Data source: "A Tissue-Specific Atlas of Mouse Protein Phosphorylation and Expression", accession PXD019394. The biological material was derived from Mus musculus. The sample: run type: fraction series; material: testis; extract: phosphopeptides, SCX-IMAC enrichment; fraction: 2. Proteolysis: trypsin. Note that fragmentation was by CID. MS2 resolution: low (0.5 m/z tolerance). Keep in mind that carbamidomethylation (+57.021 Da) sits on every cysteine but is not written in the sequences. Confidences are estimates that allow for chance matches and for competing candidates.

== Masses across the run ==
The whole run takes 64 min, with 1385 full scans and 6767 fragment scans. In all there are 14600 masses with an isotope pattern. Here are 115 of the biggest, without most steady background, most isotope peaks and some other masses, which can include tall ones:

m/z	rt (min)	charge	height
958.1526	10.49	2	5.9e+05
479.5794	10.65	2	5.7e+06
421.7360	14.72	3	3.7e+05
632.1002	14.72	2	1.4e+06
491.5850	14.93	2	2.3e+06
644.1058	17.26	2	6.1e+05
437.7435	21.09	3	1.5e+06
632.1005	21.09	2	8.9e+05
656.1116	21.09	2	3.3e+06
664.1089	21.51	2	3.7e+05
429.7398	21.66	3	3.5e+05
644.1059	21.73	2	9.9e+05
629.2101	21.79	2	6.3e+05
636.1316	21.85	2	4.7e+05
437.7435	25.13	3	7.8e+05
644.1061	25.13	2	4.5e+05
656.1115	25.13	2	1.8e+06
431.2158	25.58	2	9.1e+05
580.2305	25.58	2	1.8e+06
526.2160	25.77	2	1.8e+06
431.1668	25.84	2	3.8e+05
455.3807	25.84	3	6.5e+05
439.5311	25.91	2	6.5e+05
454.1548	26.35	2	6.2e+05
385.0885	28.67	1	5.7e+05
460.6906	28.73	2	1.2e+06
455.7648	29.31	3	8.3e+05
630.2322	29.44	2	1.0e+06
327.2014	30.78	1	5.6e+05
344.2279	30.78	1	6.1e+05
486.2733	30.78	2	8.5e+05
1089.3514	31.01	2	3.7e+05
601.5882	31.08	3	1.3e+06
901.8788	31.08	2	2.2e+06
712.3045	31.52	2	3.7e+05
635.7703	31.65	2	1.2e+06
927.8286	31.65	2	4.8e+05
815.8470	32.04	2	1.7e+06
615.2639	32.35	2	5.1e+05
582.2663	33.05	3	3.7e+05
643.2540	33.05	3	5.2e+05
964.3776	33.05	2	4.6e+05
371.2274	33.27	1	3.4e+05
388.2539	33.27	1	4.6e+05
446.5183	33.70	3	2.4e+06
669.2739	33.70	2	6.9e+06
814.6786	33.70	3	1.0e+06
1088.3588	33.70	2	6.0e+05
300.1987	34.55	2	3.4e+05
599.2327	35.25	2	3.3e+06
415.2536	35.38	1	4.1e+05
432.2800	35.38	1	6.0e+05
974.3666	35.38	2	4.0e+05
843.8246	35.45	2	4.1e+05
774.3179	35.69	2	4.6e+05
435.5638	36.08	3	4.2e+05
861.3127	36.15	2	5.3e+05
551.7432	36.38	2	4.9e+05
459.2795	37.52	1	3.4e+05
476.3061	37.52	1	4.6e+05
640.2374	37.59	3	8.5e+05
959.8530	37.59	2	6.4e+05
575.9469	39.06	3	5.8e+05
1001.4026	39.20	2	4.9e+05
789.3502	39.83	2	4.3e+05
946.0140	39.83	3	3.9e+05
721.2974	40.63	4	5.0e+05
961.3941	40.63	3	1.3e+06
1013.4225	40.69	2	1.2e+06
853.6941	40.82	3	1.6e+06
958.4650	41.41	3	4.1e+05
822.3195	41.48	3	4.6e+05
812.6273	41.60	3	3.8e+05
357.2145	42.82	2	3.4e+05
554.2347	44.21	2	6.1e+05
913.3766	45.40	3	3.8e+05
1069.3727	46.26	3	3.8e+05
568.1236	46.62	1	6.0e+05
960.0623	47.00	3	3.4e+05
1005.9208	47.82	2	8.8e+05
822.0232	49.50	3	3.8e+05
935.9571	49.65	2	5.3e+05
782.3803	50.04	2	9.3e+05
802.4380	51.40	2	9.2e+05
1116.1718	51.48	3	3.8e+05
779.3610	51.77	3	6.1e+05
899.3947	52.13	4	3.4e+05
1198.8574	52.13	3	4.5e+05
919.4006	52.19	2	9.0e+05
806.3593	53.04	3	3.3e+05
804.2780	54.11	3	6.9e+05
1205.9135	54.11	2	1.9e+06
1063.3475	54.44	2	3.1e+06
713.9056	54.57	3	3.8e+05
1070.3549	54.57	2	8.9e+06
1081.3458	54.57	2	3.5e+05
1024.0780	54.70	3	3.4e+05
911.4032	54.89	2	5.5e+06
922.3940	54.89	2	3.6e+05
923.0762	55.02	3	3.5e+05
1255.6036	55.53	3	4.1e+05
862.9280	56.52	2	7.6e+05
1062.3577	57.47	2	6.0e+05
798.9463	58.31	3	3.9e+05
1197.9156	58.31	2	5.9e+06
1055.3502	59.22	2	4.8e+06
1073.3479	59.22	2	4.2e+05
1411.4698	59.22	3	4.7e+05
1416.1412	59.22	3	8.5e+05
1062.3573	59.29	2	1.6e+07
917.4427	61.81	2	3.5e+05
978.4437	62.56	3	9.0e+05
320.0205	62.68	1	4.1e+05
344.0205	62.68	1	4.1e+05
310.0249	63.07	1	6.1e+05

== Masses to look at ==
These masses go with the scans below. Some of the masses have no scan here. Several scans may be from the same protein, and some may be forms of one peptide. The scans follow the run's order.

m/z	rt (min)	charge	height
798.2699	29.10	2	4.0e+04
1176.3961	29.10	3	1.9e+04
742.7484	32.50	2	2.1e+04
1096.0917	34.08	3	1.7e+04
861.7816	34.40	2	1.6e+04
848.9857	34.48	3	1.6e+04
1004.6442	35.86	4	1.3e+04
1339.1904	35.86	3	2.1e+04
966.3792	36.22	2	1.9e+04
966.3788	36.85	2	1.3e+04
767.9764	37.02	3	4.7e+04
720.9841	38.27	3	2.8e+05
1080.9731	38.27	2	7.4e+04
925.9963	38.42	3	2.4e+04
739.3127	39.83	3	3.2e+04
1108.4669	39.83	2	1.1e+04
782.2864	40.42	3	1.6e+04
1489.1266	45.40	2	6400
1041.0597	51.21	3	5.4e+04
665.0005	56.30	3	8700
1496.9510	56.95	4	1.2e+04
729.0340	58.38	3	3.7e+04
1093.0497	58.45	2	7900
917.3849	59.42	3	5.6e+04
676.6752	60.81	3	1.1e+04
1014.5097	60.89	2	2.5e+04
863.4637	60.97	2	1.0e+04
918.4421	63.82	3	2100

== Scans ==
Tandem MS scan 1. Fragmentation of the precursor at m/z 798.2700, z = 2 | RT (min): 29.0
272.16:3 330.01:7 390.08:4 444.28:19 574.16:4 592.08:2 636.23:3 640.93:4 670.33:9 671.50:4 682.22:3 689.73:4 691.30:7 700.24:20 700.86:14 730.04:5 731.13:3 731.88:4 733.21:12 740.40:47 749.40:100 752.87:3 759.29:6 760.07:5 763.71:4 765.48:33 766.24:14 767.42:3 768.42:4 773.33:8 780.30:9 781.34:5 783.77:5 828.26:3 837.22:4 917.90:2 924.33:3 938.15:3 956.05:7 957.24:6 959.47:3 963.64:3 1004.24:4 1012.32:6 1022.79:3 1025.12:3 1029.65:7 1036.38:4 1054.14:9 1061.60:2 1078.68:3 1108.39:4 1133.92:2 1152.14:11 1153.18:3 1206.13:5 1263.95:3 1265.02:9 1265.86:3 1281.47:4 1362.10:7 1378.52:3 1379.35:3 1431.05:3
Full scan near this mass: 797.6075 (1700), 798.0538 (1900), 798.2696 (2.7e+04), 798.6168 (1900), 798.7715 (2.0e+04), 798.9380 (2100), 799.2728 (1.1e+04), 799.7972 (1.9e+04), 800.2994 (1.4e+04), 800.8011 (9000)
Peak assignments: 390.08 = b4; 444.28 = y4; 574.16 = b6-18; 592.08 = b6; 670.33 = y6; 671.50 = y6 13C; 689.73 = y12^2; 749.40 = p-98^2; 759.29 = b7; 828.26 = b8-98; 837.22 = y7; 1004.24 = y8; 1054.14 = b10-98; 1108.39 = y10-98; 1152.14 = b10; 1153.18 = b10 13C; 1378.52 = y12
ID: GCGDSDS[+79.9663]S[+79.9663]PEPLSK
Confidence in the match: 70%
Lower-ranked matches: GCGDS[+79.9663]DSS[+79.9663]PEPLSK, probability 25%
From: Synaptonemal complex protein 3 (Sycp3, P70281)

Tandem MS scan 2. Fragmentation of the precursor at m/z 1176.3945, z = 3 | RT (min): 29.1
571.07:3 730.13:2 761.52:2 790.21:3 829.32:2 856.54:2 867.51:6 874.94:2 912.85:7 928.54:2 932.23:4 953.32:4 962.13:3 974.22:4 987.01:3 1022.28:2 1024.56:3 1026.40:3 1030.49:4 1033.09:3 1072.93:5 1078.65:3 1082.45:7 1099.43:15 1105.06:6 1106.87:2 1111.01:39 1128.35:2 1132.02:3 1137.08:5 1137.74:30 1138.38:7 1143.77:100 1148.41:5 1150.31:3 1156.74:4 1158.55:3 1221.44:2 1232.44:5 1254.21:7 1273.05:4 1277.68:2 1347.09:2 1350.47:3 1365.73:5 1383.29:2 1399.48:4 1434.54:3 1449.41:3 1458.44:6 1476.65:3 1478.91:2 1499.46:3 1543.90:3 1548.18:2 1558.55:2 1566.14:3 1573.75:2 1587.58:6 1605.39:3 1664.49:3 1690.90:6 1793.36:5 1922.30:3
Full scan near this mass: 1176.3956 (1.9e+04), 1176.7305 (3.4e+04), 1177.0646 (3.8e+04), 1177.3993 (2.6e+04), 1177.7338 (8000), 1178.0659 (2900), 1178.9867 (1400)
Peak assignments: 730.13 = y6; 912.85 = b15-98^2; 932.23 = y15^2; 1026.40 = b16^2; 1099.43 = b18-98^2 or y9-18; 1137.74 = y18^2; 1143.77 = p-98^3; 1148.41 = b18^2; 1156.74 = b19-98^2; 1221.44 = b20-98^2; 1232.44 = y10; 1350.47 = b22-98^2; 1399.48 = b22^2; 1478.91 = y23^2; 1605.39 = y13; 1664.49 = b13; 1690.90 = b27^2
ID: IAKEEES[+79.9663]EEES[+79.9663]NEEEEEDDEEESES[+79.9663]EAK
Confidence in the match: 70%
Lower-ranked matches: IAKEEES[+79.9663]EEES[+79.9663]NEEEEEDDEEES[+79.9663]ESEAK, probability 25%
From: SWI/SNF-related matrix-associated actin-dependent regulator of chromatin subfamily A member 2 (Smarca2, Q6DIC0)

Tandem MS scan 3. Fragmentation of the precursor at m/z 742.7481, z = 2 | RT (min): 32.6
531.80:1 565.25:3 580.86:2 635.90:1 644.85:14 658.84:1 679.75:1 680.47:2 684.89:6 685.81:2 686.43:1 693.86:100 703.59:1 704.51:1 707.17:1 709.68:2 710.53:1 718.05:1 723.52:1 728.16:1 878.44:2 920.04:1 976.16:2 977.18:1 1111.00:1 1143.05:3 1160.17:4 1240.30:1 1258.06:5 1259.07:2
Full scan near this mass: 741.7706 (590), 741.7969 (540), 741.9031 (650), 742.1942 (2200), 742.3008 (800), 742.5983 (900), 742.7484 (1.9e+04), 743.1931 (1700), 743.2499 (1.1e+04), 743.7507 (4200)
Peak assignments: 565.25 = y4; 693.86 = p-98^2; 707.17 = b6-98; 878.44 = y7-98; 976.16 = y7; 977.18 = y7 13C; 1160.17 = y9-98; 1240.30 = b10-98; 1258.06 = y9; 1259.07 = y9 13C
ID: ILS[+79.9663]DS[+79.9663]EDCEEK
Confidence in the match: 99%
From: Bromodomain and WD repeat-containing protein 1 (Brwd1, Q921C3)

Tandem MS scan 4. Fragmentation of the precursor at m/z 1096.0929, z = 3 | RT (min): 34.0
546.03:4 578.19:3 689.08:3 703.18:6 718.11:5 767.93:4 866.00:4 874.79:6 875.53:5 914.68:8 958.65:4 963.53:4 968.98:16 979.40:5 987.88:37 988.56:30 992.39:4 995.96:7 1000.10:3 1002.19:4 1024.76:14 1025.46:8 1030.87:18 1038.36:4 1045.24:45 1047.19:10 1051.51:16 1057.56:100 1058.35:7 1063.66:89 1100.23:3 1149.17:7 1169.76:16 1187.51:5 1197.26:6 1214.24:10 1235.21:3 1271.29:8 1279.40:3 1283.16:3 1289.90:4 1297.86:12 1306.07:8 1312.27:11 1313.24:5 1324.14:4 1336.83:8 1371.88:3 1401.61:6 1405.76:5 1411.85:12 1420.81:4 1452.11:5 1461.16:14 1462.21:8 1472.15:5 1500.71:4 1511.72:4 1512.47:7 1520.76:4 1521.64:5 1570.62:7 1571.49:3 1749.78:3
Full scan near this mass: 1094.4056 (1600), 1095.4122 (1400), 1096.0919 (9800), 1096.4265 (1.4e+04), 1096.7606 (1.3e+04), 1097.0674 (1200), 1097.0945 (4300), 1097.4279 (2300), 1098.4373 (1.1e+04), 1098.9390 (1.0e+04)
Peak assignments: nothing assigned
ID: no confident match

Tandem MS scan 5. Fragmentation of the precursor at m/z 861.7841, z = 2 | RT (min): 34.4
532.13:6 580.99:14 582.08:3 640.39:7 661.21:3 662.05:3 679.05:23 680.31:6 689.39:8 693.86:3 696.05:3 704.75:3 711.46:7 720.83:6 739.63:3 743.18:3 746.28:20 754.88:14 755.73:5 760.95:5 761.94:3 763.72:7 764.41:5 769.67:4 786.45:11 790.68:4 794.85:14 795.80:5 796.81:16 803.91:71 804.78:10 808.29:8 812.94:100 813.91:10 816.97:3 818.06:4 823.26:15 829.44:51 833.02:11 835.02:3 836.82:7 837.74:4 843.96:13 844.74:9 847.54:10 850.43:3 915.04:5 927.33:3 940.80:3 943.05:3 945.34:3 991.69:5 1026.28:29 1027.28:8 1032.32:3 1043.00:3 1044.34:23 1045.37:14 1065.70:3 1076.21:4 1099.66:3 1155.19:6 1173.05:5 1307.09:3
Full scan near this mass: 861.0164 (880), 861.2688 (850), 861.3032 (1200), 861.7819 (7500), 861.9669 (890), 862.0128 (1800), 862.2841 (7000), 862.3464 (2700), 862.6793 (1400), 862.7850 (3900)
Peak assignments: 532.13 = b5-18; 580.99 = y5-98; 679.05 = y5 or b6; 808.29 = b7; 812.94 = p-98^2; 915.04 = y7; 927.33 = b8-18; 945.34 = b8; 1026.28 = b9-18 or y8-18; 1044.34 = b9 or y8; 1155.19 = y9-18
ID: ESEGFEEHVPS[+79.9663]DNS[+79.9663]
Confidence in the match: 99%
From: Protein yippee-like 5 (Ypel5, P62700)

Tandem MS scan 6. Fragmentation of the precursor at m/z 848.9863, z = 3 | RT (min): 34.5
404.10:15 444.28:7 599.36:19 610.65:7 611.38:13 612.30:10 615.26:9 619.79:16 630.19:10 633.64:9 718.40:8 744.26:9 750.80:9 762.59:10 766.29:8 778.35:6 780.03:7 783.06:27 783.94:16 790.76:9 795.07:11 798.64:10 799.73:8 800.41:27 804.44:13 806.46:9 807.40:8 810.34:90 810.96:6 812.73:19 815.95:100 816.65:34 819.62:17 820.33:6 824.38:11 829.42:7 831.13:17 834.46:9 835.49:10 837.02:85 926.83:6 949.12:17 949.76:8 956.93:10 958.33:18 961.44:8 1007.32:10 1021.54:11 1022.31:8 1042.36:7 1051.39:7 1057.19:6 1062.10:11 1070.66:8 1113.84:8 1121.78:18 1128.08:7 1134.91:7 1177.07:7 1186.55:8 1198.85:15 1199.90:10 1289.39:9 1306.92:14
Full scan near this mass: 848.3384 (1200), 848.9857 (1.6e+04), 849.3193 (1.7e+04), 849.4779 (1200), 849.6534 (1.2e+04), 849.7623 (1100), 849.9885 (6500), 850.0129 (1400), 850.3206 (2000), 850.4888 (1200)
Peak assignments: 404.10 = y3; 444.28 = b5; 610.65 = y10-98^2; 615.26 = y5-18; 630.19 = b7; 810.34 = y13^2; 815.95 = p-98^3; 956.93 = b17^2; 958.33 = y15^2 or b18-98^2; 1007.32 = b18^2; 1042.36 = y17-18^2; 1051.39 = y17^2; 1121.78 = b20^2; 1177.07 = b21-18^2
ID: ASDLGSVT[+79.9663]DSDVDCT[+79.9663]DNTQTQR
Confidence in the match: 15%
Lower-ranked matches: ASDLGSVT[+79.9663]DS[+79.9663]DVDCTDNTQTQR, probability 15%; ASDLGS[+79.9663]VTDSDVDCT[+79.9663]DNTQTQR, probability 10%; ASDLGSVTDS[+79.9663]DVDCT[+79.9663]DNTQTQR, probability 10%
From: Bromodomain and WD repeat-containing protein 1 (Brwd1, Q921C3), if the peptide is right

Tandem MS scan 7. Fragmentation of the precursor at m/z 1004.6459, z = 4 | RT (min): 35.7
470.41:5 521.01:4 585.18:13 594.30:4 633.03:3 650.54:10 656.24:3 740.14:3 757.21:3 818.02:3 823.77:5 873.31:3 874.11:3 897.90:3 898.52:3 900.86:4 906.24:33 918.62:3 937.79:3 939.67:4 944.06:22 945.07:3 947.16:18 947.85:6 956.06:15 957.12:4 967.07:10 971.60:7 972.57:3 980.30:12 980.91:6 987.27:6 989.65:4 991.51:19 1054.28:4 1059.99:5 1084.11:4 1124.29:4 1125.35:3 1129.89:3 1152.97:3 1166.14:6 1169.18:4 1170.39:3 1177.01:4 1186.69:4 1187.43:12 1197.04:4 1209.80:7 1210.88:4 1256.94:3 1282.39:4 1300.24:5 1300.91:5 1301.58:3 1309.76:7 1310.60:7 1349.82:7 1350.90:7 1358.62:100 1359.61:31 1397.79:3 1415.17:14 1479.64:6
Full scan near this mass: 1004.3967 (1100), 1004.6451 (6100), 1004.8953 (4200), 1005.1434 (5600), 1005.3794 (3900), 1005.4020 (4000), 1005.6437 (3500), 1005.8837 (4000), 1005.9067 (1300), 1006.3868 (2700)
Peak assignments: 906.24 = y23^3; 944.06 = y24^3; 980.30 = p-98^4; 1059.99 = y17^2; 1152.97 = y19^2; 1187.43 = b11; 1358.62 = y23^2; 1397.79 = b13; 1415.17 = y24^2
ID: QADVADQQTTELPAENGETENQS[+79.9663]PAS[+79.9663]EEEKEAKS[+79.9663]D
Confidence in the match: 80%
From: Non-histone chromosomal protein HMG-14 (Hmgn1, P18608), if the peptide is right

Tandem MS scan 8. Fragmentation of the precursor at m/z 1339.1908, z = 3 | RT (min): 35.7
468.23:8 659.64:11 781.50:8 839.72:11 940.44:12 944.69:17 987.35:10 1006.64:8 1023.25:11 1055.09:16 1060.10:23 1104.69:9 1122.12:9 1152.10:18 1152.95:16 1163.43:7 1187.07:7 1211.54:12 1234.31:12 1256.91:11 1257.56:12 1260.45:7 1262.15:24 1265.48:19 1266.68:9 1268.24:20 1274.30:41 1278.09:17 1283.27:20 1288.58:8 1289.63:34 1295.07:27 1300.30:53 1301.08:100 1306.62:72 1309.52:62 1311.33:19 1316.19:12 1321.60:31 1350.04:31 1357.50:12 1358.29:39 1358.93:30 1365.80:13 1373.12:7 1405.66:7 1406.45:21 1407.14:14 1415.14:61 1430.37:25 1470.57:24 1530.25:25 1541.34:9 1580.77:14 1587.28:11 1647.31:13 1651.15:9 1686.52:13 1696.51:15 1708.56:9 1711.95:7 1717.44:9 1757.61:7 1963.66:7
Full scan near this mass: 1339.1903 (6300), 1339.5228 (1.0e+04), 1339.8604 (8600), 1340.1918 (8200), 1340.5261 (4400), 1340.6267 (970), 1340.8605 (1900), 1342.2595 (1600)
Peak assignments: 468.23 = b5-17; 940.44 = b18-18^2 or b9-17; 944.69 = y15^2; 1060.10 = y17^2; 1265.48 = y21-18^2; 1274.30 = y21^2; 1295.07 = b34^3; 1300.30 = b12; 1301.08 = y22-18^2; 1306.62 = p-98^3; 1309.52 = y23-98^2 or y22^2; 1311.33 = y10; 1358.29 = y23^2; 1415.14 = y24^2; 1470.57 = y25-18^2; 1530.25 = y26^2; 1580.77 = y27^2 or b15-17; 1708.56 = y29^2; 1711.95 = b16; 1717.44 = y30-98^2
ID: QADVADQQTTELPAENGETENQS[+79.9663]PAS[+79.9663]EEEKEAKS[+79.9663]D
Confidence in the match: 60%
Lower-ranked matches: QADVADQQTTELPAENGET[+79.9663]ENQS[+79.9663]PASEEEKEAKS[+79.9663]D, probability 10%
From: Non-histone chromosomal protein HMG-14 (Hmgn1, P18608), if the peptide is right

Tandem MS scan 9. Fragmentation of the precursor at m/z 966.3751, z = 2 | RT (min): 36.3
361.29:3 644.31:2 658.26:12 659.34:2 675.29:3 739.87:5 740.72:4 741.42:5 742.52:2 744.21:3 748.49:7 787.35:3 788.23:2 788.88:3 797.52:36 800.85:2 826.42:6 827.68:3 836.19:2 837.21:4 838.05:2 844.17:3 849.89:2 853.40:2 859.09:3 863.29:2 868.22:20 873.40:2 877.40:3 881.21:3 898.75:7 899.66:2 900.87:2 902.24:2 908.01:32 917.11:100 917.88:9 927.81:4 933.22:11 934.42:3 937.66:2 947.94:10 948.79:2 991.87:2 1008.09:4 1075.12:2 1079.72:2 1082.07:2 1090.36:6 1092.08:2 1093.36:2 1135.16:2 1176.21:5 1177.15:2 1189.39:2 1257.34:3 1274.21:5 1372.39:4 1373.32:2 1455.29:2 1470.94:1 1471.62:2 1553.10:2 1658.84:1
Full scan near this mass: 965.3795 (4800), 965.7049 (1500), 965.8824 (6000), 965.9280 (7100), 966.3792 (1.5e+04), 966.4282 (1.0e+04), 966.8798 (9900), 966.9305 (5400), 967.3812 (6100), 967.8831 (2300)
Peak assignments: 658.26 = y6; 659.34 = y6 13C; 675.29 = b6; 744.21 = b7-98; 787.35 = y15-98^2; 826.42 = y8; 900.87 = y16^2; 917.11 = p-98^2; 1008.09 = b9-98; 1090.36 = y10; 1176.21 = b11-98; 1177.15 = b11-98 13C; 1257.34 = y11; 1274.21 = b11; 1372.39 = y12; 1373.32 = y12 13C
ID: MEAEVDS[+79.9663]PS[+79.9663]PAPSLGER
Confidence in the match: 99%
From: Chromodomain helicase DNA binding protein 3 (Chd3, B1AR17)

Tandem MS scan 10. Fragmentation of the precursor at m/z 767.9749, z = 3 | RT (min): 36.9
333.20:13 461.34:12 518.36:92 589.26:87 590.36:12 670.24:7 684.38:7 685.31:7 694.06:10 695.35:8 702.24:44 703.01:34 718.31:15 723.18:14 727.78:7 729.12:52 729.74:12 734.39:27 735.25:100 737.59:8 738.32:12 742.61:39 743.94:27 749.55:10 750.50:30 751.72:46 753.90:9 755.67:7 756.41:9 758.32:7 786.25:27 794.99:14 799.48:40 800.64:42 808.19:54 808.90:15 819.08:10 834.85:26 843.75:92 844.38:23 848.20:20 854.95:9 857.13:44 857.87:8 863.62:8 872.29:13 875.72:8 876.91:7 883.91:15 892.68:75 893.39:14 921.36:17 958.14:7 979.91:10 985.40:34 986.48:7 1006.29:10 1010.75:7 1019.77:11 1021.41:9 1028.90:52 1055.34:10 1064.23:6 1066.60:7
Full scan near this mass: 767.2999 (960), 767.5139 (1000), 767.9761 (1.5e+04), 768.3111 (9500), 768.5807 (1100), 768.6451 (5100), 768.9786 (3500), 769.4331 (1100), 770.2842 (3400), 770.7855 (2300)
Peak assignments: 333.20 = y3; 461.34 = y4; 518.36 = y5; 589.26 = y6; 590.36 = y6 13C; 684.38 = y7-18; 695.35 = b11-98^2; 702.24 = y7; 735.25 = p-98^3; 742.61 = y13^2; 751.72 = b12-98^2; 800.64 = b12^2; 808.19 = b13-98^2; 819.08 = b6; 843.75 = b14-98^2; 857.13 = b13^2; 872.29 = b15-98^2; 883.91 = b14-18^2; 892.68 = b14^2; 921.36 = b15^2; 979.91 = b17-98^2; 985.40 = b16^2; 1028.90 = b17^2; 1055.34 = b18-18^2; 1064.23 = b18^2
ID: S[+79.9663]RTS[+79.9663]VQT[+79.9663]EDDQLIAGQSAR
Confidence in the match: 40%
Lower-ranked matches: S[+79.9663]RT[+79.9663]SVQT[+79.9663]EDDQLIAGQSAR, probability 15%; SRT[+79.9663]S[+79.9663]VQT[+79.9663]EDDQLIAGQSAR, probability 15%; S[+79.9663]RT[+79.9663]S[+79.9663]VQTEDDQLIAGQSAR, probability 15%
From: Catenin alpha-1 (Ctnna1, P26231) (or a close relative)

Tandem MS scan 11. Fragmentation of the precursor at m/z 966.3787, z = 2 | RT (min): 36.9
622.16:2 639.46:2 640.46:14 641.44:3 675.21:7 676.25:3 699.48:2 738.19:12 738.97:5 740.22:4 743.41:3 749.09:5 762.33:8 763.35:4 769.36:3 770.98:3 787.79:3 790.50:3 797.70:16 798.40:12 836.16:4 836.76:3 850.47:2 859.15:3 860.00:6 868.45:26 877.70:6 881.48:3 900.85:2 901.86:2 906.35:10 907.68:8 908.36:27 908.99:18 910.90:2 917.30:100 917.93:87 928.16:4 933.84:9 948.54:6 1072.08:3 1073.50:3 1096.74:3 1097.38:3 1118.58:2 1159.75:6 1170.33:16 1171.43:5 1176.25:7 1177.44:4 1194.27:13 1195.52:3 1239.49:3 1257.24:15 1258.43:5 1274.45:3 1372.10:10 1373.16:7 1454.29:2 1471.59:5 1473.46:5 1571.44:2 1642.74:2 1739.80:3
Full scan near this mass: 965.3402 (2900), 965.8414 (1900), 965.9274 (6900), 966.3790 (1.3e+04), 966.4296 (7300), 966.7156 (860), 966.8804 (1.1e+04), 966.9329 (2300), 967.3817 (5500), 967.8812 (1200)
The same precursor as scan 9. A modification may sit on another residue here, which would move the fragments between the two sites. The peaks in common include that scan's b6, y11 and y16^2.
Peak assignments: 640.46 = y6-98; 641.44 = y6-98 13C; 675.21 = b6; 676.25 = b6 13C; 738.19 = y6; 762.33 = b7; 763.35 = b7 13C; 859.15 = b8; 900.85 = y16^2; 906.35 = y8; 917.30 = p-98^2; 928.16 = b9-98; 1170.33 = y10; 1171.43 = y10 13C; 1176.25 = b11-18; 1177.44 = b11-18 13C; 1194.27 = b11; 1239.49 = y11-18; 1257.24 = y11; 1258.43 = y11 13C; 1274.45 = y12-98; 1471.59 = y13; 1473.46 = b14-98; 1571.44 = b14
ID: MEAEVDSPS[+79.9663]PAPS[+79.9663]LGER
Confidence in the match: 99%
From: Chromodomain helicase DNA binding protein 3 (Chd3, B1AR17)

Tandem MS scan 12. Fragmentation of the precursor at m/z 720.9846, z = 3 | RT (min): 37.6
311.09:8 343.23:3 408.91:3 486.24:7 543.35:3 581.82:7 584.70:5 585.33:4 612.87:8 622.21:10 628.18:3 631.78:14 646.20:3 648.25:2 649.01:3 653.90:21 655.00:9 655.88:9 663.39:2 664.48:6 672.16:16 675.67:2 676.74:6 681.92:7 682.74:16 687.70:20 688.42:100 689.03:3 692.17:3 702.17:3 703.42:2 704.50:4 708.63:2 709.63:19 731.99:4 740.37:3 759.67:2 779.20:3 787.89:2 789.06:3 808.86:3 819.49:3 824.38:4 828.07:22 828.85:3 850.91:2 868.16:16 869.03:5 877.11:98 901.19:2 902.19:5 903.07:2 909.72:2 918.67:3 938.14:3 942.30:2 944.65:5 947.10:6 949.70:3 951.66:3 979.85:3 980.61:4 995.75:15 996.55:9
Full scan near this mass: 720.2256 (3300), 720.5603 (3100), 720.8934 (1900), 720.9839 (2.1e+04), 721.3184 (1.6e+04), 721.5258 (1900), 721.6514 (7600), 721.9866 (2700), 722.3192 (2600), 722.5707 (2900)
Peak assignments: 311.09 = b4-98; 486.24 = y4; 581.82 = y10^2; 631.78 = y17-98^3; 672.16 = y11^2; 688.42 = p-98^3; 824.38 = y7; 828.07 = y15-98^2; 868.16 = y15-18^2; 877.11 = y15^2; 901.19 = b9-98; 995.75 = y17^2
ID: GIGT[+79.9663]PPNTT[+79.9663]PIKNGS[+79.9663]PEIK
Confidence in the match: 85%
Lower-ranked matches: GIGT[+79.9663]PPNT[+79.9663]TPIKNGS[+79.9663]PEIK, probability 10%
From: Histone-lysine N-methyltransferase NSD2 (Nsd2, Q8BVE8)

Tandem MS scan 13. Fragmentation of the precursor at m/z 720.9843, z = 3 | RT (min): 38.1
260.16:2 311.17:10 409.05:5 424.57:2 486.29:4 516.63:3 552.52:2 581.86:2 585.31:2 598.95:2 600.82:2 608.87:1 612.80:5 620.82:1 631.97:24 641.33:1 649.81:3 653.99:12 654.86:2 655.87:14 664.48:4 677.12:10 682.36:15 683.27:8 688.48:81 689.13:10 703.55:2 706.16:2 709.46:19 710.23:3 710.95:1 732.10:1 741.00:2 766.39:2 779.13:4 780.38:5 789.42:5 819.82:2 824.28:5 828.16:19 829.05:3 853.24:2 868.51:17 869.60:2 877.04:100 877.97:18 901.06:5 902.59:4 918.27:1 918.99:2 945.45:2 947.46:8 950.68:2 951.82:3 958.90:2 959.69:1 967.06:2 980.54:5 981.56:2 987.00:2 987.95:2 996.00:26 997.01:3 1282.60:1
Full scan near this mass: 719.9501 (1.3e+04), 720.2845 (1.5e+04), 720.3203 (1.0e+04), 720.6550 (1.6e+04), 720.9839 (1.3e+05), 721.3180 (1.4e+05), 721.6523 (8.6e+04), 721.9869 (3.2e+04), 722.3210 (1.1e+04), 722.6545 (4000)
Same precursor as scan 12. Shared peaks include that scan's y4, y7, y15^2 and y17^2.
Peak assignments: 311.17 = b4-98; 409.05 = b4; 486.29 = y4; 677.12 = b13-98^2; 688.48 = p-98^3; 689.13 = a7; 789.42 = b15-98^2; 824.28 = y7; 828.16 = y15-98^2 or y14^2; 877.04 = y15^2; 902.59 = b17-98^2; 987.00 = y17-18^2; 996.00 = y17^2
ID: GIGT[+79.9663]PPNTT[+79.9663]PIKNGS[+79.9663]PEIK
Confidence in the match: 65%
Lower-ranked matches: GIGT[+79.9663]PPNT[+79.9663]TPIKNGS[+79.9663]PEIK, probability 30%
From: Histone-lysine N-methyltransferase NSD2 (Nsd2, Q8BVE8)

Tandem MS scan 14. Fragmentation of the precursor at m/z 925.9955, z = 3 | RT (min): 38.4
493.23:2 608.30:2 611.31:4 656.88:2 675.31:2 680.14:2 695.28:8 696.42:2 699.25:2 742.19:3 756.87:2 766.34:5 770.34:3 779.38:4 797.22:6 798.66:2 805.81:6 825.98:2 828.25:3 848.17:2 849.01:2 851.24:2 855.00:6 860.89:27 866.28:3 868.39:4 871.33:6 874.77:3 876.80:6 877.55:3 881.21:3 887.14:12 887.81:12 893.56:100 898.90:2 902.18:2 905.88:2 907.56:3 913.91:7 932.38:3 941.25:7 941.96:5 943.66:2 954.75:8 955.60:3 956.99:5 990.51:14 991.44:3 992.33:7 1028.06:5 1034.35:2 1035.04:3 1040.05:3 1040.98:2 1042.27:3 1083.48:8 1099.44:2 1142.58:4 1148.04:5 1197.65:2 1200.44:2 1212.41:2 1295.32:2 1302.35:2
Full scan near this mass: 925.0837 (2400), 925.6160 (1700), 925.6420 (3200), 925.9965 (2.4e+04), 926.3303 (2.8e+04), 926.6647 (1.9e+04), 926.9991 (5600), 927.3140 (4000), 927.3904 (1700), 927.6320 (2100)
Peak assignments: 493.23 = y5; 608.30 = y6; 611.31 = b5; 695.28 = y7; 696.42 = y7 13C; 766.34 = y8; 770.34 = b8-98; 779.38 = b7-18; 805.81 = y16^2; 868.39 = b8; 871.33 = y17^2; 874.77 = b16^2; 893.56 = p-98^3; 905.88 = y18-98^2; 932.38 = b17^2; 954.75 = y18^2; 956.99 = b18-98^2; 990.51 = y19^2; 992.33 = b19-98^2; 1034.35 = y21-98^2; 1040.05 = y20^2; 1083.48 = y21^2; 1148.04 = y22^2; 1200.44 = y12
ID: SVS[+79.9663]KESVAS[+79.9663]MGADS[+79.9663]GDDFASDGSSSR
Confidence in the match: 70%
Lower-ranked matches: S[+79.9663]VSKESVAS[+79.9663]MGADS[+79.9663]GDDFASDGSSSR, probability 20%
From: Golgin subfamily A member 1 (Golga1, Q9CW79)

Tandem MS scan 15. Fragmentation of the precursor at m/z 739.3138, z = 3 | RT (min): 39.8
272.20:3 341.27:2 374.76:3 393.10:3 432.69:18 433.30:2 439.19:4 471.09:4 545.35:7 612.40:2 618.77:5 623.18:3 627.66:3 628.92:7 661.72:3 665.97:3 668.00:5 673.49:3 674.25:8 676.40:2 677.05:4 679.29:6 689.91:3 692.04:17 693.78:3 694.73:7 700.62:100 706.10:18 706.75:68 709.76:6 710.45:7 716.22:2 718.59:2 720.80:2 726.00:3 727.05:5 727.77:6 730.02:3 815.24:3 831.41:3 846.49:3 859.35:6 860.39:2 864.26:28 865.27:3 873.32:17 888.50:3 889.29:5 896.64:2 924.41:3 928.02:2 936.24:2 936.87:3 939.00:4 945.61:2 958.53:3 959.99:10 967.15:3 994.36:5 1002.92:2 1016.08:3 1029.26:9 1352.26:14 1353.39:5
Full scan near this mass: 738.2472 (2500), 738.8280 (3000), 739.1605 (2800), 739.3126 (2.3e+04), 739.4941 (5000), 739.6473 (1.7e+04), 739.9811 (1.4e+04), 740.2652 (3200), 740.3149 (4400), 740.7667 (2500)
Peak assignments: 272.20 = y2; 432.69 = y8^2; 439.19 = y3; 471.09 = b4; 545.35 = y10^2; 623.18 = y5; 627.66 = b11-98^2; 628.92 = y11^2; 692.04 = y6-18; 706.75 = p-98^3; 859.35 = b7; 860.39 = b7 13C; 864.26 = y8; 865.27 = y8 13C; 873.32 = y15^2; 939.00 = y16^2; 1029.26 = b9-98; 1352.26 = b11; 1353.39 = b11 13C
ID: NPQMPQYTS[+79.9663]PQPGSALS[+79.9663]PR
Confidence in the match: 98%
From: AT-rich interactive domain-containing protein 1A (Arid1a, A2BH40)

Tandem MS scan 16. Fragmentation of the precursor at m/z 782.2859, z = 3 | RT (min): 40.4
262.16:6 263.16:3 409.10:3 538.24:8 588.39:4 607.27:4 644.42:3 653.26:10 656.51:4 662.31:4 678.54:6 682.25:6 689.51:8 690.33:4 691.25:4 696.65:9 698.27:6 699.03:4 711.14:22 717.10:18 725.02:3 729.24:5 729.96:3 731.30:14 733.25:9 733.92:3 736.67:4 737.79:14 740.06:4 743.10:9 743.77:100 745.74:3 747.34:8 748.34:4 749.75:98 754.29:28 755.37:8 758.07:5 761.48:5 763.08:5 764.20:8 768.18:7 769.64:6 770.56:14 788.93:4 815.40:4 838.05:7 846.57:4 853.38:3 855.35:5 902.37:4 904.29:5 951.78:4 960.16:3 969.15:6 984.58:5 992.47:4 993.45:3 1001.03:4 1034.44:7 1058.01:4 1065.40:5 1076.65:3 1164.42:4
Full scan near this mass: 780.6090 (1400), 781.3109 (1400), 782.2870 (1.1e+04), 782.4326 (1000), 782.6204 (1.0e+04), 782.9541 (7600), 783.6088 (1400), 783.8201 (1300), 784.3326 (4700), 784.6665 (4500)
Peak assignments: 262.16 = y2; 538.24 = y4; 607.27 = b11-98^2; 653.26 = y5; 662.31 = y10^2; 696.65 = y11-98^2; 745.74 = y11^2; 747.34 = b13-98^2; 749.75 = p-98^3; 754.29 = y6; 755.37 = y6 13C; 853.38 = y13^2; 904.29 = b15^2; 1034.44 = y8; 1065.40 = y9-98
ID: ASSVS[+79.9663]KQSS[+79.9663]CES[+79.9663]ITDEFSR
Confidence in the match: 55%
Lower-ranked matches: ASSVS[+79.9663]KQS[+79.9663]SCES[+79.9663]ITDEFSR, probability 10%; ASS[+79.9663]VSKQSS[+79.9663]CES[+79.9663]ITDEFSR, probability 10%; AS[+79.9663]SVSKQSS[+79.9663]CES[+79.9663]ITDEFSR, probability 10%
From: A-kinase anchor protein SPHKAP (Sphkap, Q6NSW3)

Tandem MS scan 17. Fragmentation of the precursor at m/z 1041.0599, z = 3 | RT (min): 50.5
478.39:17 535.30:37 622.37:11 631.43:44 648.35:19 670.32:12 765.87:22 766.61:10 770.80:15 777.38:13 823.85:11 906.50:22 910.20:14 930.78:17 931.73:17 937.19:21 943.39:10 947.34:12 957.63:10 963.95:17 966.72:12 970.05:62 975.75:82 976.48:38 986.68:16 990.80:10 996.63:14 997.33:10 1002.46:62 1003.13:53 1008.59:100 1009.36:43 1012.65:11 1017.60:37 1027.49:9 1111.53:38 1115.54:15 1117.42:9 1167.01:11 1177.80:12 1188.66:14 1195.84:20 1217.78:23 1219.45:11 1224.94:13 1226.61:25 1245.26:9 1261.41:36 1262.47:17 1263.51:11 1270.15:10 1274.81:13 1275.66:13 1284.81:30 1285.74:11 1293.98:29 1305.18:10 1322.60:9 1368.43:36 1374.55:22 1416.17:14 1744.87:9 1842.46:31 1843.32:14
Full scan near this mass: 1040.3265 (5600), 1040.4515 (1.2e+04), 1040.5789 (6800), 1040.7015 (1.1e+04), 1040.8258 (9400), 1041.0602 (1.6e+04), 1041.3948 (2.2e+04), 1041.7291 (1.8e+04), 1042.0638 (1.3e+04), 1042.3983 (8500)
Peak assignments: 478.39 = y4; 535.30 = y5; 631.43 = y11^2; 648.35 = y6; 670.32 = b5-18; 765.87 = y13^2; 777.38 = y7; 906.50 = y8; 930.78 = b14^2 or b15-98^2; 1008.59 = p-98^3; 1188.66 = b19-98^2; 1217.78 = y20^2; 1245.26 = b20-98^2; 1261.41 = y11; 1262.47 = y11 13C; 1274.81 = y21^2; 1293.98 = b20^2; 1322.60 = b21^2; 1368.43 = y22^2; 1374.55 = y12
ID: EQEWDS[+79.9663]S[+79.9663]S[+79.9663]DGTERLPEEEEIGPFSK
Confidence in the match: 55%
Lower-ranked matches: EQEWDS[+79.9663]SS[+79.9663]DGT[+79.9663]ERLPEEEEIGPFSK, probability 20%; EQEWDSS[+79.9663]S[+79.9663]DGT[+79.9663]ERLPEEEEIGPFSK, probability 15%; EQEWDS[+79.9663]S[+79.9663]SDGT[+79.9663]ERLPEEEEIGPFSK, probability 10%
From: Transcriptional regulator ATRX (Atrx, Q61687)

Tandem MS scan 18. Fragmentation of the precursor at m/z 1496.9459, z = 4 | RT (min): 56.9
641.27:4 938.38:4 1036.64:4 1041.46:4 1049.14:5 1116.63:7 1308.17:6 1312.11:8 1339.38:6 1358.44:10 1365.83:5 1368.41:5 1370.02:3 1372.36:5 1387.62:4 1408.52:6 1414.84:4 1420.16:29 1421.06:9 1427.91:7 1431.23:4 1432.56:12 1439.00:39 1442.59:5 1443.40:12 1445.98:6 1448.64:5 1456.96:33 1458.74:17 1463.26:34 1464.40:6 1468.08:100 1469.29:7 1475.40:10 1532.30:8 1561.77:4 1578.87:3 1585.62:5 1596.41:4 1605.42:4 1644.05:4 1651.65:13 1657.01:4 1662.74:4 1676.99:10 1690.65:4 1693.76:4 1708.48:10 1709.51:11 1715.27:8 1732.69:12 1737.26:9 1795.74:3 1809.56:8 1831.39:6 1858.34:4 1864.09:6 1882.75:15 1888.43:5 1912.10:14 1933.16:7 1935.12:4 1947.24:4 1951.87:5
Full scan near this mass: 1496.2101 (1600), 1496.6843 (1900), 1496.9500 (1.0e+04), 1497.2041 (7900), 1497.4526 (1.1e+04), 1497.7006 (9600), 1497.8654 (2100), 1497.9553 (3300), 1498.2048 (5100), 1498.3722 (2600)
Peak assignments: nothing assigned
ID: not identified

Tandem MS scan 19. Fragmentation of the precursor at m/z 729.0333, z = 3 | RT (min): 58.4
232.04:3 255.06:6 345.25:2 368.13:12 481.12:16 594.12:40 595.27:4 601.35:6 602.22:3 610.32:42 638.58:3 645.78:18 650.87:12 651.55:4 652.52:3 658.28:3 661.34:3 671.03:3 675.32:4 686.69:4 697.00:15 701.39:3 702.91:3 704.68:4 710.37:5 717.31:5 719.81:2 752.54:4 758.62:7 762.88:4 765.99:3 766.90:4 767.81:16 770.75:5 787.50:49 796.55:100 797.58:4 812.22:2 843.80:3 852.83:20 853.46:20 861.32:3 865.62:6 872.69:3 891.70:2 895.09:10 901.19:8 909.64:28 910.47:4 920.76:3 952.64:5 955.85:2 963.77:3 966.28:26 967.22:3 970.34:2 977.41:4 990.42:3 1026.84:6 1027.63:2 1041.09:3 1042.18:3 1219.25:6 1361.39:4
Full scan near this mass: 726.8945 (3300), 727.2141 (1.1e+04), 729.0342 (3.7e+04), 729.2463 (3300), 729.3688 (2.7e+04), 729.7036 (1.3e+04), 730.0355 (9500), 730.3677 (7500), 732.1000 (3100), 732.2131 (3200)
Peak assignments: 232.04 = y2; 255.06 = b3; 368.13 = b4; 481.12 = b5; 594.12 = b6; 595.27 = b6 13C; 610.32 = y11^2; 645.78 = y12^2; 661.34 = y6; 710.37 = y13^2; 762.88 = b15^2; 767.81 = y14^2; 796.55 = y15^2; 852.83 = y16^2; 895.09 = b9; 909.64 = y17^2; 920.76 = b18^2; 966.28 = b10; 967.22 = b10 13C; 977.41 = b19^2
ID: [+43.0058]-PGGLLLGDEAPNFEANTTIGR
Confidence in the match: 90%
From: Peroxiredoxin-6 (Prdx6, O08709)

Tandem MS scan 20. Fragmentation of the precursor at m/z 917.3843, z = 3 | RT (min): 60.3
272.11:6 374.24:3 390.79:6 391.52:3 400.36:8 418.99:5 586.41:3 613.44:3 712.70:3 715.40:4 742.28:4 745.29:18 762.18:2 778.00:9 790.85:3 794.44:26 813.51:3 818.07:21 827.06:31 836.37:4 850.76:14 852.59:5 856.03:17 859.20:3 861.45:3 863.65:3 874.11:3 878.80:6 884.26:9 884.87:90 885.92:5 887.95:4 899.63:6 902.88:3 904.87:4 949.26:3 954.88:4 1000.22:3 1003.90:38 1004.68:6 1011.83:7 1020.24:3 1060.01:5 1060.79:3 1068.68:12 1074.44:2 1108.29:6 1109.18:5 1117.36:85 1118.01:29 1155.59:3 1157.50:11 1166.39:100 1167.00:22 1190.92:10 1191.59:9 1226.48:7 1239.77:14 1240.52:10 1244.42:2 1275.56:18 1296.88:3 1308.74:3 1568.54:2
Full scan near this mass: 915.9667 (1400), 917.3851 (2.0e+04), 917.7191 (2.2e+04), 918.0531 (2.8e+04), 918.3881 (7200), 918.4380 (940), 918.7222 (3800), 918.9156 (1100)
Peak assignments: 400.36 = y3; 586.41 = y5; 613.44 = b6-18; 778.00 = y19^3; 794.44 = y20-98^3 or b21-98^3; 813.51 = b8-98; 827.06 = y20^3 or y13^2; 850.76 = y21^3; 856.03 = y14^2; 861.45 = y7; 884.87 = p-98^3; 954.88 = y16-98^2; 1003.90 = y16^2; 1117.36 = b19-18^2 or y19-98^2; 1157.50 = y19-18^2; 1166.39 = y19^2; 1190.92 = b21-98^2 or y20-98^2; 1226.48 = y21-98^2; 1275.56 = y21^2
ID: SLAFPDLS[+79.9663]EGS[+79.9663]S[+79.9663]TEDLFQSVKPR
Confidence in the match: 20%
Lower-ranked matches: SLAFPDLS[+79.9663]EGSS[+79.9663]T[+79.9663]EDLFQSVKPR, probability 15%; SLAFPDLS[+79.9663]EGSS[+79.9663]TEDLFQS[+79.9663]VKPR, probability 15%; SLAFPDLS[+79.9663]EGS[+79.9663]ST[+79.9663]EDLFQSVKPR, probability 15%
From: WASH complex subunit 2 (Washc2, Q6PGL7), if the peptide is right

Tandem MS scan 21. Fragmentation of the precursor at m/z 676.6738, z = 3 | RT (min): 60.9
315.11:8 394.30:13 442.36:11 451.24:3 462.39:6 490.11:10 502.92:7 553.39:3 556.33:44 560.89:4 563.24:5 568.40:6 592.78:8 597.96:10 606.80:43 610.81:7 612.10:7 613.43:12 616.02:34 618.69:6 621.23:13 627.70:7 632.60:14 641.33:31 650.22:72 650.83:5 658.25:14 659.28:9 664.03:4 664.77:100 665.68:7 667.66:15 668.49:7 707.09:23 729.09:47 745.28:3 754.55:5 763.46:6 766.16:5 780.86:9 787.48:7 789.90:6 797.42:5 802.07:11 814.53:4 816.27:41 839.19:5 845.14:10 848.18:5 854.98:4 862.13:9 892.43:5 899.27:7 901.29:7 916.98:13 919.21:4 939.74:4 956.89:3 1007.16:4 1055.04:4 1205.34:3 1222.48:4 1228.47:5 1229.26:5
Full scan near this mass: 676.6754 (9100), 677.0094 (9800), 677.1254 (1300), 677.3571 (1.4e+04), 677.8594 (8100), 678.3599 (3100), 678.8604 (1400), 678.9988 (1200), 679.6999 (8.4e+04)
Peak assignments: 315.11 = y3; 394.30 = y7^2; 502.92 = b4; 556.33 = y10^2; 597.96 = b5-18 or y11-18^2; 606.80 = y11^2; 616.02 = b5; 621.23 = b11^2; 641.33 = y12-18^2; 650.22 = y12^2; 707.09 = y13^2; 729.09 = b6; 763.46 = y14^2; 816.27 = b7; 899.27 = b8-18; 901.29 = y8; 916.98 = b8
ID: [+42.0106]-MEEALLSTPINPNNFPAK
Confidence in the match: 99%
From: Heat shock factor protein 5 (Hsf5, Q5ND04)

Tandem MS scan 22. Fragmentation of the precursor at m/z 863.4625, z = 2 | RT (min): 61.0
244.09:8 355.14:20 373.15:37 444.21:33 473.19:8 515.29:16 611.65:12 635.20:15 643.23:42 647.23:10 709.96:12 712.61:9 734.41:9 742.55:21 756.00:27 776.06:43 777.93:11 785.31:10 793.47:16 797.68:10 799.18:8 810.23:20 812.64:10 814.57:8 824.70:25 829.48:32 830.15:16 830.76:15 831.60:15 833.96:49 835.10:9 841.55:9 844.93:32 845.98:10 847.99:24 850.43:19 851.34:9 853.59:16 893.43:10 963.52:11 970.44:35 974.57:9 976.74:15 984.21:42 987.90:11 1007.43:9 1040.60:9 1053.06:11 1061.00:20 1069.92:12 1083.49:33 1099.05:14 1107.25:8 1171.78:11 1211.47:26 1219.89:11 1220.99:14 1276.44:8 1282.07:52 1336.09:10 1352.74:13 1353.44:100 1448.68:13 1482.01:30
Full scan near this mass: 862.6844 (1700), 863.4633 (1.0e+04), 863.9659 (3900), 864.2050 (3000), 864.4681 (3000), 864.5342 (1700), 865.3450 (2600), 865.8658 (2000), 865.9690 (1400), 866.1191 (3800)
Peak assignments: 355.14 = y3-18; 373.15 = y3; 444.21 = y4; 515.29 = y5; 742.55 = y7; 799.18 = y8; 984.21 = b11; 1211.47 = b13; 1353.44 = b15
ID: AEHAGGPPLPGARAAPTR
Confidence in the match: 45%
From: Predicted gene 6488 (Gm6488, A0ABA7IXE3), if the peptide is right

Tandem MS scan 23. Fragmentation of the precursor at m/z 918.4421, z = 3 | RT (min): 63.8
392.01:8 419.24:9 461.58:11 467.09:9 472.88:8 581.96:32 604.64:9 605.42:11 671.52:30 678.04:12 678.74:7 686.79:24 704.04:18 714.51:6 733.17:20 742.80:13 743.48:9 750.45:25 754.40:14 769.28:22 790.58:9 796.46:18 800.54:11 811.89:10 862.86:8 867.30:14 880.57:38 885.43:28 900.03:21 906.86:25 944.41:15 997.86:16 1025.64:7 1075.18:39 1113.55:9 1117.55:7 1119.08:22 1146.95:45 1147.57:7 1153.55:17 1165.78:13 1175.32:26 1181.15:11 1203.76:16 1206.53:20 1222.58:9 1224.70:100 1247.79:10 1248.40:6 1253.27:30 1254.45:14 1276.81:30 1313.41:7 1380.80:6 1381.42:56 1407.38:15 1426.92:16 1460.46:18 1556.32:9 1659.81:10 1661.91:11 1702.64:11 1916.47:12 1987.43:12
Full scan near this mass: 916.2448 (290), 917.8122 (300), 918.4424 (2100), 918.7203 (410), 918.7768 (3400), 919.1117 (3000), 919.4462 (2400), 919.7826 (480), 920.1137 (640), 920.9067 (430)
Peak assignments: 581.96 = y10^2; 686.79 = y12^2; 704.04 = b5; 750.45 = y13^2; 796.46 = b12^2; 867.30 = b6; 1025.64 = y17^2; 1075.18 = y9; 1146.95 = b18^2; 1203.76 = b19^2; 1224.70 = y20^2; 1253.27 = b9; 1254.45 = b9 13C; 1381.42 = b10; 1460.46 = b11-18
ID: [+43.0058]-YVWLVYEQEQPLSCDEPILSNK
Confidence in the match: 85%
From: Phosphatidylethanolamine-binding protein 1 (Pebp1, P70296)

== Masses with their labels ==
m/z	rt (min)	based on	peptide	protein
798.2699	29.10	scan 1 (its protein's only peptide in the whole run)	GCGDSDS[+79.9663]S[+79.9663]PEPLSK (site uncertain)	Sycp3 (rests on one peptide)
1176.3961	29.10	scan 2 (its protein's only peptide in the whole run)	IAKEEES[+79.9663]EEES[+79.9663]NEEEEEDDEEESES[+79.9663]EAK (site uncertain)	Smarca2 (rests on one peptide)
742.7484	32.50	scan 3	ILS[+79.9663]DS[+79.9663]EDCEEK	Brwd1
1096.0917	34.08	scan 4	unlabelled	-
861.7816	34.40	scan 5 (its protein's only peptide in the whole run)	ESEGFEEHVPS[+79.9663]DNS[+79.9663]	Ypel5 (rests on one peptide)
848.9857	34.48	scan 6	ASDLGSVT[+79.9663]DSDVDCT[+79.9663]DNTQTQR (only a guess)	Brwd1, if the peptide is right
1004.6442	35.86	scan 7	QADVADQQTTELPAENGETENQS[+79.9663]PAS[+79.9663]EEEKEAKS[+79.9663]D (uncertain)	Hmgn1, if the peptide is right
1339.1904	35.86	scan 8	QADVADQQTTELPAENGETENQS[+79.9663]PAS[+79.9663]EEEKEAKS[+79.9663]D (uncertain)	Hmgn1, if the peptide is right
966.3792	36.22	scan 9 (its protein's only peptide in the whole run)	MEAEVDS[+79.9663]PS[+79.9663]PAPSLGER	Chd3 (rests on one peptide)
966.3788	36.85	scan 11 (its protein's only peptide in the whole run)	MEAEVDSPS[+79.9663]PAPS[+79.9663]LGER	Chd3 (rests on one peptide)
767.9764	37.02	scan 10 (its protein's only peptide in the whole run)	S[+79.9663]RTS[+79.9663]VQT[+79.9663]EDDQLIAGQSAR (site uncertain)	Ctnna1 (or a close relative) (rests on one peptide)
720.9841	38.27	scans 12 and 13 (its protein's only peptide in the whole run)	GIGT[+79.9663]PPNTT[+79.9663]PIKNGS[+79.9663]PEIK (site uncertain)	Nsd2 (rests on one peptide)
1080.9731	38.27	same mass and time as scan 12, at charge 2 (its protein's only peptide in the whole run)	GIGT[+79.9663]PPNTT[+79.9663]PIKNGS[+79.9663]PEIK (site uncertain)	Nsd2 (rests on one peptide)
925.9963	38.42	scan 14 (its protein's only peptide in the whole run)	SVS[+79.9663]KESVAS[+79.9663]MGADS[+79.9663]GDDFASDGSSSR (site uncertain)	Golga1 (rests on one peptide)
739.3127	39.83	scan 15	NPQMPQYTS[+79.9663]PQPGSALS[+79.9663]PR	Arid1a
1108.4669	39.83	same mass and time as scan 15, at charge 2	NPQMPQYTS[+79.9663]PQPGSALS[+79.9663]PR	Arid1a
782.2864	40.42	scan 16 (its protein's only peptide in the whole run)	ASSVS[+79.9663]KQSS[+79.9663]CES[+79.9663]ITDEFSR (site uncertain)	Sphkap (rests on one peptide)
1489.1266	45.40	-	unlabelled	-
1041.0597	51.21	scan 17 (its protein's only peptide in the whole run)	EQEWDS[+79.9663]S[+79.9663]S[+79.9663]DGTERLPEEEEIGPFSK (site uncertain)	Atrx (rests on one peptide)
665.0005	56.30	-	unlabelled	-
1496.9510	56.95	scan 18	unlabelled	-
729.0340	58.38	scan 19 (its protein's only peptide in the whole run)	[+43.0058]-PGGLLLGDEAPNFEANTTIGR	Prdx6 (rests on one peptide)
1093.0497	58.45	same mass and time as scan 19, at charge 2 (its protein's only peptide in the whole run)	[+43.0058]-PGGLLLGDEAPNFEANTTIGR	Prdx6 (rests on one peptide)
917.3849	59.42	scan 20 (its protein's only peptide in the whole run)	SLAFPDLS[+79.9663]EGS[+79.9663]S[+79.9663]TEDLFQSVKPR (only a guess)	Washc2, if the peptide is right (rests on one peptide)
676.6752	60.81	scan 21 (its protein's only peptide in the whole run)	[+42.0106]-MEEALLSTPINPNNFPAK	Hsf5 (rests on one peptide)
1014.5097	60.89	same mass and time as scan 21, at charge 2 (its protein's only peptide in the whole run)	[+42.0106]-MEEALLSTPINPNNFPAK	Hsf5 (rests on one peptide)
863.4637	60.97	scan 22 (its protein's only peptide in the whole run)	AEHAGGPPLPGARAAPTR (only a guess)	Predicted gene 6488 (A0ABA7IXE3), if the peptide is right (rests on one peptide)
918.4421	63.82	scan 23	[+43.0058]-YVWLVYEQEQPLSCDEPILSNK	Pebp1